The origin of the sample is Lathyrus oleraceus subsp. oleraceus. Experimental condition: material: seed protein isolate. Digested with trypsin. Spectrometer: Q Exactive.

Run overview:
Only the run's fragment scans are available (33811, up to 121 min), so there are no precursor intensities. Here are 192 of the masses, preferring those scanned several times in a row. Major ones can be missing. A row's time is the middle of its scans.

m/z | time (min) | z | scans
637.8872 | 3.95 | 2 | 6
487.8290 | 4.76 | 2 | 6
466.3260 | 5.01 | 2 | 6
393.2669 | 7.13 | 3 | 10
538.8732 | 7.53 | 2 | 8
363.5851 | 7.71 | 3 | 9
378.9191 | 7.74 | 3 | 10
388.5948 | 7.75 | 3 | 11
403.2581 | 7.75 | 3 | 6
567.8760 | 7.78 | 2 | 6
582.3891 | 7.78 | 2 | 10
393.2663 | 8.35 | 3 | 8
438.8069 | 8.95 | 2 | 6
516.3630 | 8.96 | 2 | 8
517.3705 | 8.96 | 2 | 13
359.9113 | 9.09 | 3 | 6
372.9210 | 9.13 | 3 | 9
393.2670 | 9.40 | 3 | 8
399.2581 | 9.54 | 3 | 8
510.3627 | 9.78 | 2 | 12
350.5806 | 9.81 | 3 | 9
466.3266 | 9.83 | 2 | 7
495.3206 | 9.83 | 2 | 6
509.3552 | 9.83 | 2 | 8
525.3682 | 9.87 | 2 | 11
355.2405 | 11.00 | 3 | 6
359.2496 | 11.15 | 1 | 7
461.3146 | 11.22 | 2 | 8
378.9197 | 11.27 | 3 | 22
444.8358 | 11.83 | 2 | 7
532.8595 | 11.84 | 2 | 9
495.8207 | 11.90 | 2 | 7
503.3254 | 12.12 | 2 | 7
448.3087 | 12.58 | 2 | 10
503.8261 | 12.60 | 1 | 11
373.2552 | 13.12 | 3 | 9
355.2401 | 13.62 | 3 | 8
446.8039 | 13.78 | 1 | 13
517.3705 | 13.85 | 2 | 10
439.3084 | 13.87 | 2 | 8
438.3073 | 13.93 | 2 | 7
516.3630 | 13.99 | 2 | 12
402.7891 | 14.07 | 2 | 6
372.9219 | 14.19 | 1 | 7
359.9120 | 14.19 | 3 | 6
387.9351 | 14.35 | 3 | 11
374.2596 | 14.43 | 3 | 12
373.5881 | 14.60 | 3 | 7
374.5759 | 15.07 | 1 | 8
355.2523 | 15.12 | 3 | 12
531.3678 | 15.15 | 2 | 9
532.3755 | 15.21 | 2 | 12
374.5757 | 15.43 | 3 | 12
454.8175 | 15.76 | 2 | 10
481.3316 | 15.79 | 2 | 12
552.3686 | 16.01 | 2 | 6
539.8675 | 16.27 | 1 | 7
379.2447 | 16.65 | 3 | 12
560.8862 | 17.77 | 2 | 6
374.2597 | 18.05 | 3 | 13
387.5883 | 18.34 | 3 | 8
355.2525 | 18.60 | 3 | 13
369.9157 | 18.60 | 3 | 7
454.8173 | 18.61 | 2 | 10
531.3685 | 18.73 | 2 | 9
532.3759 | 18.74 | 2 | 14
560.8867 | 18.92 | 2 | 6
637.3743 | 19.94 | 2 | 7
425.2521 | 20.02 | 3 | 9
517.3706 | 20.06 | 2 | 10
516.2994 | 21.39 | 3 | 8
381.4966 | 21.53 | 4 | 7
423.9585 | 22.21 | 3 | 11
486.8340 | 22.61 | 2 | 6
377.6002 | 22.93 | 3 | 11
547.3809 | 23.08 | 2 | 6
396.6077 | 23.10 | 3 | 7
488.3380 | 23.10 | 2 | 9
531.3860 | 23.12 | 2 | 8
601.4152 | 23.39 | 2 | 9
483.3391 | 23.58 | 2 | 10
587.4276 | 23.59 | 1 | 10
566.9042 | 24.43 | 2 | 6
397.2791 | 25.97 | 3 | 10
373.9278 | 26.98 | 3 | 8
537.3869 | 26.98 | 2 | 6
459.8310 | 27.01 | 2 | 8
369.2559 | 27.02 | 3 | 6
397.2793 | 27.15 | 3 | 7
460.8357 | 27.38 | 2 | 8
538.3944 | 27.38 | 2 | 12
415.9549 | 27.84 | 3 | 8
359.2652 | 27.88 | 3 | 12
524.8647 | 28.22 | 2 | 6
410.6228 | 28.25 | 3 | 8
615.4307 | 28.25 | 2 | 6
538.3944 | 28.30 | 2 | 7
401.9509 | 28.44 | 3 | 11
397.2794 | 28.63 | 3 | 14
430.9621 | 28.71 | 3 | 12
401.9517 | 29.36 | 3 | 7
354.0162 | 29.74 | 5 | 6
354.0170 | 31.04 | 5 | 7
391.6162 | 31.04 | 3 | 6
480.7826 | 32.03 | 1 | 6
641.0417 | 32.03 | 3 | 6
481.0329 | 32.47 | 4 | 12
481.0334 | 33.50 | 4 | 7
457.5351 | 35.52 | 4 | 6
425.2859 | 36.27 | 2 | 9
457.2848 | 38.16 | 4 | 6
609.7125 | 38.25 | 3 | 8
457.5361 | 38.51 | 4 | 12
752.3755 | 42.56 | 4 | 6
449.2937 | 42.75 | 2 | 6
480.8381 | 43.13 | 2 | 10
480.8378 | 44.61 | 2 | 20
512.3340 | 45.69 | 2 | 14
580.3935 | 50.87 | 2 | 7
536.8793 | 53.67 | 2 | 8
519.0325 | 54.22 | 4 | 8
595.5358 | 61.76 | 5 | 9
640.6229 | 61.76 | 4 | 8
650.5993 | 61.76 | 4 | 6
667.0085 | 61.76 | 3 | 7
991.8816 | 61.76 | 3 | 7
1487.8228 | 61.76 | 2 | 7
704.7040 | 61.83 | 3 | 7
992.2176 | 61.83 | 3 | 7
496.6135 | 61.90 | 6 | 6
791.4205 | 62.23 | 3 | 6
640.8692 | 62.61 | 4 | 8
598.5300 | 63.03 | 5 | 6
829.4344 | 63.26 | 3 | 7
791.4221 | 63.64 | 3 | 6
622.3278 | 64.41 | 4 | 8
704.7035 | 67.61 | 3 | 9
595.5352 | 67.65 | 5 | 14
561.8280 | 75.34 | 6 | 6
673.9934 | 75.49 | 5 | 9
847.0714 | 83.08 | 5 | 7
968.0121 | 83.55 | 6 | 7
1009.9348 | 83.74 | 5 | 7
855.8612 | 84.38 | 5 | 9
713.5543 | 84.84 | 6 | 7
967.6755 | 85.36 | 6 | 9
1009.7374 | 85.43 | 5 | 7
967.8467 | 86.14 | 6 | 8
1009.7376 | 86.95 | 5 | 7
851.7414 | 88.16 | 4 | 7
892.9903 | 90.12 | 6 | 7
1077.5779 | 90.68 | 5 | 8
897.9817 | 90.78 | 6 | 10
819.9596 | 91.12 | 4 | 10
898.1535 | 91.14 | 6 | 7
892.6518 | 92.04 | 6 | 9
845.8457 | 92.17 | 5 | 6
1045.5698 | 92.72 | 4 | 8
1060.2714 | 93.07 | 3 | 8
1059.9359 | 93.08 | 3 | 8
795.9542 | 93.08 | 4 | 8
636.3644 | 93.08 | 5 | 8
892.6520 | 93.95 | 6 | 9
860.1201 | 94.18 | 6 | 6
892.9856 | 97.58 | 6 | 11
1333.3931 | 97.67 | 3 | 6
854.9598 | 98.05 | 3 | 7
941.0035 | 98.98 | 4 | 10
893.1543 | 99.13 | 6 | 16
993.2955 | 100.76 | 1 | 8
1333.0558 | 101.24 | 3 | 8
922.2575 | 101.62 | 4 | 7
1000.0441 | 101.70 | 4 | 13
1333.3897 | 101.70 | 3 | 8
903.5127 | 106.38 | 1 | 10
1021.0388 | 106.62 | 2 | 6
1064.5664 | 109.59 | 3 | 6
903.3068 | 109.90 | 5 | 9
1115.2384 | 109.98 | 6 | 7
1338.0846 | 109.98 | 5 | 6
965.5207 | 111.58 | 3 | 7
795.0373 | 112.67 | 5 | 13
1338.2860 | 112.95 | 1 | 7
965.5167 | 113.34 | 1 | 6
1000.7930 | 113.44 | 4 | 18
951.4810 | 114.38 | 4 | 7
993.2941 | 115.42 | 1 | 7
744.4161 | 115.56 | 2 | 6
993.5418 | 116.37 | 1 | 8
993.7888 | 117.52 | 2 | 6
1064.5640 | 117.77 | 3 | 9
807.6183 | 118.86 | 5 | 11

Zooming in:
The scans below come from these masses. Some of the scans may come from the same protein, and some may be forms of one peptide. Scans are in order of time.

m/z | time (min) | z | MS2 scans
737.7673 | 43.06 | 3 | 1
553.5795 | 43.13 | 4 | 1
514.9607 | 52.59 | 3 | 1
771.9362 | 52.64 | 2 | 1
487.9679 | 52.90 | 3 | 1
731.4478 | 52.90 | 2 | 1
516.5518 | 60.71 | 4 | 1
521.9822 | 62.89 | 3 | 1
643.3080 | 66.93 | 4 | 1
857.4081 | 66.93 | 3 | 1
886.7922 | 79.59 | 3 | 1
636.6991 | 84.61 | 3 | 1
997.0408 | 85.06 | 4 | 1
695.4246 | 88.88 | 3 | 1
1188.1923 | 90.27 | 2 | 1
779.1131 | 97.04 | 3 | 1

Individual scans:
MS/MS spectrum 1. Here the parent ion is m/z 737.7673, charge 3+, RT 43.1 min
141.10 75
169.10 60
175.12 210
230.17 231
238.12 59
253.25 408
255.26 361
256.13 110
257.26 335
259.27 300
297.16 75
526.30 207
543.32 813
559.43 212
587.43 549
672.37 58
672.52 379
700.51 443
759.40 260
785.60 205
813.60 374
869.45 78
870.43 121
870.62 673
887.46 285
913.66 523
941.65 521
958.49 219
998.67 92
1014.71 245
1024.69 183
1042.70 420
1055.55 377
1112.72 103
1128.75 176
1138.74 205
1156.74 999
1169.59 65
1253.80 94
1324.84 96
Candidate peptides:
#1 [TMT6plex]-K[TMT6plex]IIGATNPAQSEPGTIR - almost certain, 99%
Peak assignments: 1156.74 = b7 | 543.32 = y5 | 870.62 = b4 | 587.43 = b1 | 913.66 = a5 | 941.65 = b5 | 700.51 = b2 | 1042.70 = b6 | 672.52 = a2 | 1055.55 = y10 | 813.60 = b3 | 887.46 = y8 | 759.40 = y7 | 1014.71 = a6 | 230.17 = intact tag | 958.49 = y9 | 559.43 = a1 | 175.12 = y1 | 526.30 = y5-17 | 1138.74 = b7-18 | 785.60 = a3 | 1024.69 = b6-18 | 1128.75 = a7 | 870.43 = y8-17 | 256.13 = int PGT | 1324.84 = b9 | 1253.80 = b8 | 869.45 = y8-18 | 141.10 = int PA-28 | 297.16 = int PAQ | 1169.59 = y11 | 169.10 = int PA | 238.12 = int PGT-18 | 672.37 = y6

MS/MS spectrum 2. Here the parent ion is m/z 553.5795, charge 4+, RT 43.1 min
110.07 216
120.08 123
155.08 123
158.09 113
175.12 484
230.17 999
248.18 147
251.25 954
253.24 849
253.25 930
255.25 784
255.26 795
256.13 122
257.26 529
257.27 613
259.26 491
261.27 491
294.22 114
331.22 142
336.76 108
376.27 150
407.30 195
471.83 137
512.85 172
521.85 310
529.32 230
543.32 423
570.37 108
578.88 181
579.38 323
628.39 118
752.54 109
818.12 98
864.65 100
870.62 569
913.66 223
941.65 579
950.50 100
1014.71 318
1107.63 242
The same neutral mass as scan 1, in a different charge state and at about the same time. The peaks in common include scan 1's b4, b5, y1 and y5.
Candidate peptides:
#1 [TMT6plex]-K[TMT6plex]IIGATNPAQSEPGTIR - almost certain, 99%
Peak assignments: 230.17 = intact tag | 941.65 = b5 | 870.62 = b4 | 175.12 = y1 | 543.32 = y5 | 521.85 = b6^2+ | 913.66 = a5 | 407.30 = b3^2+ | 578.88 = b7^2+ | 512.85 = b6-18^2+ | 256.13 = int PGT | 294.22 = b1^2+ | 158.09 = y1-17

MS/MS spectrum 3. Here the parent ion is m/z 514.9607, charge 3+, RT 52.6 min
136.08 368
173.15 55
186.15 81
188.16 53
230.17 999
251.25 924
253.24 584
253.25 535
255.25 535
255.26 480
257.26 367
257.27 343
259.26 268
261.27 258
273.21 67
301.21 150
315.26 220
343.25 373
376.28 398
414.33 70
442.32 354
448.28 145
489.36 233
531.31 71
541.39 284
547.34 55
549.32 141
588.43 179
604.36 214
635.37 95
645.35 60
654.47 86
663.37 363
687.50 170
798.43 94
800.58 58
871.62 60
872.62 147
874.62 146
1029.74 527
Candidate peptides:
#1 [TMT6plex]-AFTNYLGGNK[TMT6plex] - almost certain, 99%
Peak assignments: 230.17 = intact tag | 376.28 = y1 | 136.08 = immonium Y | 663.37 = b4 | 604.36 = y4 | 301.21 = b1 | 448.28 = b2 | 549.32 = b3 | 635.37 = a4 | 531.31 = b3-18 | 273.21 = a1 | 645.35 = b4-18 | 547.34 = y3

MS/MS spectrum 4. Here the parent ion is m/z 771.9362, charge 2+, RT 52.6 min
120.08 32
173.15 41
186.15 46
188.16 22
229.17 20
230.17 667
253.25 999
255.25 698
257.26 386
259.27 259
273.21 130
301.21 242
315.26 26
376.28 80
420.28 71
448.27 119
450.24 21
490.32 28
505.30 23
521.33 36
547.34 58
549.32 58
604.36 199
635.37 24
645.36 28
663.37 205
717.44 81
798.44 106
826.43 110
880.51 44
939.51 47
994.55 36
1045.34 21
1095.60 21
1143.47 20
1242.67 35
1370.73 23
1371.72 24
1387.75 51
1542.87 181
Same neutral mass as scan 3, in a different charge state and at about the same time. Shared peaks include that scan's b1, b2, b3, b4, y1, y3 and y4.
Candidate peptides:
#1 [TMT6plex]-AFTNYLGGNK[TMT6plex] - almost certain, 99%
Peak assignments: 230.17 = intact tag | 301.21 = b1 | 663.37 = b4 | 604.36 = y4 | 1542.87 = precursor | 273.21 = a1 | 448.27 = b2 | 826.43 = b5 | 798.44 = a5 | 717.44 = y5 | 376.28 = y1 | 420.28 = a2 | 547.34 = y3 | 549.32 = b3 | 939.51 = b6 | 880.51 = y6 | 521.33 = a3 | 994.55 = y7 | 1242.67 = y9 | 120.08 = immonium F | 490.32 = y2 | 645.36 = b4-18 | 635.37 = a4 | 1095.60 = y8

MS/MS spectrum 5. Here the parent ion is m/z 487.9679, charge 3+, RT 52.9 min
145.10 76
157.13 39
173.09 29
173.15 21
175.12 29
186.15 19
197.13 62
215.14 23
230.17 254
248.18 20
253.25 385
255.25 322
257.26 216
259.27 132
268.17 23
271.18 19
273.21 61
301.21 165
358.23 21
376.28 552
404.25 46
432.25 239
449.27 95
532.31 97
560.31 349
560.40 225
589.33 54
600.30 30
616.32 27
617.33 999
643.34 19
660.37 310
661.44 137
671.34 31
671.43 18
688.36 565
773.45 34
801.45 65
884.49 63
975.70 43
Candidate peptides:
#1 [TMT6plex]-AMQGALTAIK[TMT6plex] - almost certain, 99%
Peak assignments: 617.33 = b4 | 688.36 = b5 | 376.28 = y1 | 560.31 = b3 | 660.37 = a5 | 230.17 = intact tag | 432.25 = b2 | 560.40 = y3 | 301.21 = b1 | 661.44 = y4 | 532.31 = a3 | 145.10 = int TA-28 | 801.45 = b6 | 884.49 = b7-18 | 197.13 = int LT-18 | 273.21 = a1 | 589.33 = a4 | 404.25 = a2 | 773.45 = a6 | 671.34 = b5-17 | 600.30 = b4-17 | 173.09 = int TA | 215.14 = int LT

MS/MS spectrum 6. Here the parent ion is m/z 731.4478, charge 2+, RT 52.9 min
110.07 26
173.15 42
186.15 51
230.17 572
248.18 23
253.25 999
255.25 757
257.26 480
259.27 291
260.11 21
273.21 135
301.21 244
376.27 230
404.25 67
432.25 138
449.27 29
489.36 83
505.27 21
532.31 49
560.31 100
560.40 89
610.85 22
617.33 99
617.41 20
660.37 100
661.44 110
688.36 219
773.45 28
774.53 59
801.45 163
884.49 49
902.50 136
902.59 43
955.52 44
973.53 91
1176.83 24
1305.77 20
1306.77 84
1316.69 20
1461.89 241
Same neutral mass as scan 5, at another charge and at about the same time. The peaks in common include that scan's b2, b3, b4, b5, b6, y1, y3 and y4.
Candidate peptides:
#1 [TMT6plex]-AMQGALTAIK[TMT6plex] - almost certain, 99%
Peak assignments: 230.17 = intact tag | 301.21 = b1 | 1461.89 = precursor | 376.27 = y1 | 688.36 = b5 | 801.45 = b6 | 432.25 = b2 | 902.50 = b7 | 273.21 = a1 | 661.44 = y4 | 560.31 = b3 | 660.37 = a5 | 617.33 = b4 | 973.53 = b8 | 560.40 = y3 | 489.36 = y2 | 404.25 = a2 | 774.53 = y5 | 532.31 = a3 | 884.49 = b7-18 | 955.52 = b8-18 | 902.59 = y7 | 773.45 = a6

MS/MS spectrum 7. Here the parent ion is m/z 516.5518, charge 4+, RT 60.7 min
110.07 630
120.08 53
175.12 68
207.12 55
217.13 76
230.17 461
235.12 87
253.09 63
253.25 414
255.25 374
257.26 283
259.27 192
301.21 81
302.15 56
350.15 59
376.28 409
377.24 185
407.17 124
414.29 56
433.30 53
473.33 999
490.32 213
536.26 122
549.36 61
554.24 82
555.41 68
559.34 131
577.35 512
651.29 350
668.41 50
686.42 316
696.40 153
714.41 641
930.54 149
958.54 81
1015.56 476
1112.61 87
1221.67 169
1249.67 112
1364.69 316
Candidate peptides:
#1 [TMT6plex]-FLSHPFGPHDLLPK[TMT6plex] - almost certain, 99%
Peak assignments: 473.33 = y2 | 714.41 = b4 | 110.07 = immonium H | 577.35 = b3 | 1015.56 = b7 | 230.17 = intact tag | 376.28 = y1 | 651.29 = int PFGPHD | 686.42 = a4 | 1364.69 = b10 | 490.32 = b2 | 377.24 = b1 | 1221.67 = a9 | 696.40 = b4-18 | 930.54 = a6 | 559.34 = b3-18 | 407.17 = int GPHD | 536.26 = int PFGPH | 1249.67 = b9 | 1112.61 = b8 | 235.12 = int HP | 958.54 = b6 | 253.09 = int HD | 549.36 = a3 | 350.15 = int PHD | 302.15 = int PFG | 207.12 = int HP-28 | 120.08 = immonium F

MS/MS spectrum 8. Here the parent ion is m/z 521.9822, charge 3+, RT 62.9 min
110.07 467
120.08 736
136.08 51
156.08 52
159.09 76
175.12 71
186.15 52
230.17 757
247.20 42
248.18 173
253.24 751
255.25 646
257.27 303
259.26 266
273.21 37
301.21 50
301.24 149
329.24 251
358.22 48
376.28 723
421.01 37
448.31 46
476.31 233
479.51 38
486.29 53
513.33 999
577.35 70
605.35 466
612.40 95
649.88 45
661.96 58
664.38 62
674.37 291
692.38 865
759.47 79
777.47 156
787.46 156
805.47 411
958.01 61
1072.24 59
Candidate peptides:
#1 [TMT6plex]-VFESLFVHK[TMT6plex] - almost certain, 99%
Peak assignments: 513.33 = y2 | 692.38 = b4 | 230.17 = intact tag | 120.08 = immonium F | 376.28 = y1 | 110.07 = immonium H | 605.35 = b3 | 805.47 = b5 | 674.37 = b4-18 | 329.24 = b1 | 476.31 = b2 | 777.47 = a5 | 787.46 = b5-18 | 301.24 = a1 | 612.40 = y3 | 759.47 = y4 | 577.35 = a3 | 664.38 = a4 | 448.31 = a2

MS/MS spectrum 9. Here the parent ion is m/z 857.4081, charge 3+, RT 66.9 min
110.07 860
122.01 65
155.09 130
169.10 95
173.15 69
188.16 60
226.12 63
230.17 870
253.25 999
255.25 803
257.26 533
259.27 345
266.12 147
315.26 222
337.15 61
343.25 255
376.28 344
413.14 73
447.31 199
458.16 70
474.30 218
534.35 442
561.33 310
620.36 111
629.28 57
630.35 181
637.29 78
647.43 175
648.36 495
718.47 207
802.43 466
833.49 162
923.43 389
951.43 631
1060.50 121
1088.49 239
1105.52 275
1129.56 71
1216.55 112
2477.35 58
Candidate peptides:
#1 [+229.1629]-IMSSPGC[+45.9877]HQGPAC[+45.9877]FDALSAK[+229.1629] - highly likely, 90%
Peak assignments: 230.17 = intact tag | 110.07 = immonium H | 951.43 = b7 | 648.36 = b4 | 802.43 = b6 | 534.35 = y3 | 923.43 = a7 | 376.28 = y1 | 561.33 = b3 | 343.25 = b1 | 1088.49 = b8 | 315.26 = a1 | 474.30 = b2 | 718.47 = y5 | 447.31 = y2 | 630.35 = b4-18 | 647.43 = y4 | 833.49 = y6 | 266.12 = int HQ | 1060.50 = a8 | 1216.55 = b9 | 620.36 = a4 | 169.10 = int PA | 637.29 = b10^2+ | 1129.56 = y8 | 226.12 = int GPA

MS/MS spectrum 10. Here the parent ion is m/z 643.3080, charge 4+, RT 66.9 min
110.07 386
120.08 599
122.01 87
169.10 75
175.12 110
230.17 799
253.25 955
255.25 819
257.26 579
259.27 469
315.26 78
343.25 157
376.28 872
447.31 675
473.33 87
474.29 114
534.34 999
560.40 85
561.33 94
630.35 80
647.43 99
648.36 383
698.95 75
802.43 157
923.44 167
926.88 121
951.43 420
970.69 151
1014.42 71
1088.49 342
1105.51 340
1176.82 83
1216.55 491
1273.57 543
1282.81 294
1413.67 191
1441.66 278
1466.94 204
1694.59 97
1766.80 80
Same neutral mass as scan 9, in a different charge state and at about the same time. The peaks in common include scan 9's b6, b7, b8, b9, y1, y2, y3 and y4.
Candidate peptides:
#1 [+229.1629]-IMSSPGC[+45.9877]HQGPAC[+45.9877]FDALSAK[+229.1629] - highly likely, 90%
Peak assignments: 534.34 = y3 | 376.28 = y1 | 230.17 = intact tag | 447.31 = y2 | 120.08 = immonium F | 1273.57 = b10 | 1216.55 = b9 | 951.43 = b7 | 110.07 = immonium H | 648.36 = b4 | 1088.49 = b8 | 1441.66 = b12 | 1413.67 = a12 | 923.44 = a7 | 343.25 = b1 | 802.43 = b6 | 926.88 = b15^2+ | 474.29 = b2 | 647.43 = y4 | 561.33 = b3 | 630.35 = b4-18 | 315.26 = a1 | 169.10 = int PA

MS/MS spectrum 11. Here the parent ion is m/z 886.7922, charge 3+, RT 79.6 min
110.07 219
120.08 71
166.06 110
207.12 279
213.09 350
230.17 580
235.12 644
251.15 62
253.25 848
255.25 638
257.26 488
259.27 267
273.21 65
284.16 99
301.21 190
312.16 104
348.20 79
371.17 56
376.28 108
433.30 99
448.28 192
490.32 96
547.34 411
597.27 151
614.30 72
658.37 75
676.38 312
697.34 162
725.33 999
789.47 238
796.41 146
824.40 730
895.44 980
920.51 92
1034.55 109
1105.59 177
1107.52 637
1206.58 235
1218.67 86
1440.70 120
Candidate peptides:
#1 [+229.1629]-AFC[+45.9877]QVAPDVPHLANMLEGGGK[+229.1629] - highly likely, 90%
Peak assignments: 725.33 = b4 | 895.44 = b6 | 824.40 = b5 | 235.12 = int PH | 1107.52 = b8 | 230.17 = intact tag | 547.34 = y4 | 213.09 = int PD | 676.38 = y5 | 207.12 = int PH-28 | 789.47 = y6 | 1206.58 = b9 | 110.07 = immonium H | 448.28 = b2 | 301.21 = b1 | 1105.59 = y9 | 697.34 = a4 | 597.27 = b3 | 796.41 = a5 | 1440.70 = b11 | 1034.55 = y8 | 376.28 = y1 | 312.16 = int PDV | 433.30 = y2 | 490.32 = y3 | 920.51 = y7 | 1218.67 = y10 | 348.20 = int PHL | 658.37 = y5-18 | 120.08 = immonium F | 273.21 = a1 | 251.15 = int HL

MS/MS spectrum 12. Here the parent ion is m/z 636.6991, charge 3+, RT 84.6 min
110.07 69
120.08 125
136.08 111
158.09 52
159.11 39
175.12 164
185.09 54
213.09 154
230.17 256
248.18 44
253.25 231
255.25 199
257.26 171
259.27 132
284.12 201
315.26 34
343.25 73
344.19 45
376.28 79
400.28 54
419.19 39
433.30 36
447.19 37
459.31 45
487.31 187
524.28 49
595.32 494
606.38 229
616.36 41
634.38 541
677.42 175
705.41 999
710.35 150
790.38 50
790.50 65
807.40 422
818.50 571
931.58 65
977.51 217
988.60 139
Candidate peptides:
#1 [TMT6plex]-LGSFALIGLPDAYSVR - almost certain, 99%
Peak assignments: 705.41 = b5 | 818.50 = b6 | 634.38 = b4 | 595.32 = y5 | 807.40 = y7 | 230.17 = intact tag | 606.38 = a4 | 977.51 = y9 | 284.12 = int PDA | 487.31 = b3 | 677.42 = a5 | 175.12 = y1 | 213.09 = int PD | 710.35 = y6 | 988.60 = b8 | 120.08 = immonium F | 136.08 = immonium Y | 343.25 = b1 | 790.50 = a6 | 931.58 = b7 | 400.28 = b2 | 185.09 = int PD-28 | 158.09 = y1-17 | 790.38 = y7-17 | 524.28 = y4 | 459.31 = a3 | 344.19 = y3-17 | 616.36 = b4-18 | 447.19 = int PDAY | 315.26 = a1

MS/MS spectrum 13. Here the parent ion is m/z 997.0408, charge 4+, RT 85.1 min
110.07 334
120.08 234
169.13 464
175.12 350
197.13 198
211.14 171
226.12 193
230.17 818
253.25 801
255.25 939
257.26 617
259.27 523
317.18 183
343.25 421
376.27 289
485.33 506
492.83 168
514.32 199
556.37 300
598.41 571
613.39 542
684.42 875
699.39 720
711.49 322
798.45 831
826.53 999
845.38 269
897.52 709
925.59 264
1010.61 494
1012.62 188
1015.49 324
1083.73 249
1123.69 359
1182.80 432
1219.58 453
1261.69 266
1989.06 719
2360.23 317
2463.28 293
Candidate peptides:
#1 [TMT6plex]-LAALLDVSPVTDVTGISDSHTFVRPIYAGNALSTVR - highly likely, 90%
Peak assignments: 826.53 = b6 | 230.17 = intact tag | 1989.06 = y18 | 598.41 = b4 | 485.33 = b3 | 343.25 = b1 | 175.12 = y1 | 110.07 = immonium H | 711.49 = b5 | 1261.69 = y12 | 925.59 = b7 | 120.08 = immonium F | 1012.62 = b8

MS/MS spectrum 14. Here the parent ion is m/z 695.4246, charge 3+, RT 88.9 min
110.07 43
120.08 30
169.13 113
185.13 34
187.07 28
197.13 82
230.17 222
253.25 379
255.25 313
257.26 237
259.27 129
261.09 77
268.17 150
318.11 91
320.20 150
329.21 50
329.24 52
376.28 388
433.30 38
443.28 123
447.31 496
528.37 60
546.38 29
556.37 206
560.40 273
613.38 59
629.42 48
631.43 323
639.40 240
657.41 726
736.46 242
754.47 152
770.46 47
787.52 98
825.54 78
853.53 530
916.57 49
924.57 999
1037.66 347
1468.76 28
Candidate peptides:
#1 [TMT6plex]-VNLTPVALMEGVALAK[TMT6plex] - almost certain, 99%
Peak assignments: 924.57 = b7 | 657.41 = b4 | 853.53 = b6 | 447.31 = y2 | 376.28 = y1 | 1037.66 = b8 | 631.43 = y4 | 560.40 = y3 | 736.46 = b5-18 | 639.40 = b4-18 | 230.17 = intact tag | 556.37 = b3 | 754.47 = b5 | 268.17 = int PVA | 443.28 = b2 | 169.13 = int PV-28 | 787.52 = y6 | 318.11 = int MEG | 197.13 = int PV | 825.54 = a6 | 261.09 = int ME | 528.37 = a3 | 329.24 = b1 | 916.57 = y7 | 629.42 = a4 | 185.13 = int AL | 187.07 = int EG

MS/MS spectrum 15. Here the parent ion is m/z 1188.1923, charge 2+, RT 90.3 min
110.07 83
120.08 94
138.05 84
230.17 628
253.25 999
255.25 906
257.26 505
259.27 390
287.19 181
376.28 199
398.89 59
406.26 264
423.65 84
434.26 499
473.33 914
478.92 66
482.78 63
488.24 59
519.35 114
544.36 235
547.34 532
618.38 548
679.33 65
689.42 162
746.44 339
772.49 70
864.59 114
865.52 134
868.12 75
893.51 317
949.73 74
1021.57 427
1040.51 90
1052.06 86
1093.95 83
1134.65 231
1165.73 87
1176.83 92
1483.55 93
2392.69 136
Candidate peptides:
#1 [TMT6plex]-GFIAAGFAGIILEDQVAPK[TMT6plex] - almost certain, 99%
Peak assignments: 473.33 = y2 | 230.17 = intact tag | 618.38 = b4 | 547.34 = b3 | 434.26 = b2 | 1021.57 = b9 | 746.44 = b6 | 893.51 = b7 | 406.26 = a2 | 544.36 = y3 | 1134.65 = b10 | 376.28 = y1 | 287.19 = b1 | 689.42 = b5 | 865.52 = a7 | 519.35 = a3 | 120.08 = immonium F

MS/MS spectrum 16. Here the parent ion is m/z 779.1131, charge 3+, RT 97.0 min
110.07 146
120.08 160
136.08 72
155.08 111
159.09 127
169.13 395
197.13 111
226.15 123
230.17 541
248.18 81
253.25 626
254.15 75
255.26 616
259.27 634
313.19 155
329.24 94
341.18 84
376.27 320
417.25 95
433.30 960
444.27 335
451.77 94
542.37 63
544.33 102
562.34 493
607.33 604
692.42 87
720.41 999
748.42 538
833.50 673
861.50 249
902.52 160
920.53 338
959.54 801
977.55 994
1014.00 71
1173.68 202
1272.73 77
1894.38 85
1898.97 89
Candidate peptides:
#1 [TMT6plex]-VDYIISGPVVAMIWEGK[TMT6plex] - almost certain, 99%
Peak assignments: 720.41 = b4 | 977.55 = b7 | 433.30 = y2 | 959.54 = b7-18 | 833.50 = b5 | 607.33 = b3 | 230.17 = intact tag | 748.42 = y4 | 562.34 = y3 | 169.13 = int PV-28 | 920.53 = b6 | 444.27 = b2 | 376.27 = y1 | 861.50 = y5 | 1173.68 = b9 | 902.52 = b6-18 | 159.09 = immonium W | 197.13 = int PV | 155.08 = int GP | 544.33 = y3-18 | 329.24 = b1 | 692.42 = a4 | 341.18 = int SGPV | 1272.73 = b10 | 254.15 = int GPV | 136.08 = immonium Y

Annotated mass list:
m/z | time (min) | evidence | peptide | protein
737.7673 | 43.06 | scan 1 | [TMT6plex]-K[TMT6plex]IIGATNPAQSEPGTIR | NDPK1
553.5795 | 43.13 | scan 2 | [TMT6plex]-K[TMT6plex]IIGATNPAQSEPGTIR | NDPK1
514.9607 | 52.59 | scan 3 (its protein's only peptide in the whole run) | [TMT6plex]-AFTNYLGGNK[TMT6plex] | S-formylglutathione hydrolase (A0A9D4W5V3) (rests on one peptide)
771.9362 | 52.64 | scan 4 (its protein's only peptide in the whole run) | [TMT6plex]-AFTNYLGGNK[TMT6plex] | S-formylglutathione hydrolase (A0A9D4W5V3) (rests on one peptide)
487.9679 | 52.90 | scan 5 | [TMT6plex]-AMQGALTAIK[TMT6plex] | Isocitrate lyase (A0A9D4Y472)
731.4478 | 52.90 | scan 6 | [TMT6plex]-AMQGALTAIK[TMT6plex] | Isocitrate lyase (A0A9D4Y472)
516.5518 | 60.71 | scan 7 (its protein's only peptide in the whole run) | [TMT6plex]-FLSHPFGPHDLLPK[TMT6plex] | cytidine deaminase (A0A9D5BEP1) (rests on one peptide)
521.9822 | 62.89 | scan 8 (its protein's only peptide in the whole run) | [TMT6plex]-VFESLFVHK[TMT6plex] | 3-oxo-5-alpha-steroid 4-dehydrogenase C-terminal domain-containing protein (A0A9D5GWT7) (rests on one peptide)
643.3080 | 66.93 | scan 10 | [+229.1629]-IMSSPGC[+45.9877]HQGPAC[+45.9877]FDALSAK[+229.1629] | Isocitrate lyase (A0A9D4Y472)
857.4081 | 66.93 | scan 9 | [+229.1629]-IMSSPGC[+45.9877]HQGPAC[+45.9877]FDALSAK[+229.1629] | Isocitrate lyase (A0A9D4Y472)
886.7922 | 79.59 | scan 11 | [+229.1629]-AFC[+45.9877]QVAPDVPHLANMLEGGGK[+229.1629] | Isocitrate lyase (A0A9D4Y472)
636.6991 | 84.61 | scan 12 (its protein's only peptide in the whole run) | [TMT6plex]-LGSFALIGLPDAYSVR | 3-isopropylmalate dehydratase (A0A9D5A355) (rests on one peptide)
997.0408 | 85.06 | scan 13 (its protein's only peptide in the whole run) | [TMT6plex]-LAALLDVSPVTDVTGISDSHTFVRPIYAGNALSTVR | Electron transfer flavoprotein subunit alpha (A0A9D4VPB1) (rests on one peptide)
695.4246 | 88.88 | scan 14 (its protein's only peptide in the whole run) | [TMT6plex]-VNLTPVALMEGVALAK[TMT6plex] | GR (rests on one peptide)
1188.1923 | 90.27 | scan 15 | [TMT6plex]-GFIAAGFAGIILEDQVAPK[TMT6plex] | Isocitrate lyase (A0A9D4Y472)
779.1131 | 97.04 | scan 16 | [TMT6plex]-VDYIISGPVVAMIWEGK[TMT6plex] | NDPK1

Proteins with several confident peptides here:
- Scans 1, 2 and 16: 2 peptides of Nucleoside diphosphate kinase 1 (NDPK1, P47922). These scans cover residues 63-79 and 87-103 of its 149 residues.
- Scans 5, 6, 9, 10, 11 and 15: 4 peptides of Isocitrate lyase (KIW84_036285, A0A9D4Y472). These scans cover residues 20-39, 109-127, 206-226 and 256-265 of its 305 residues.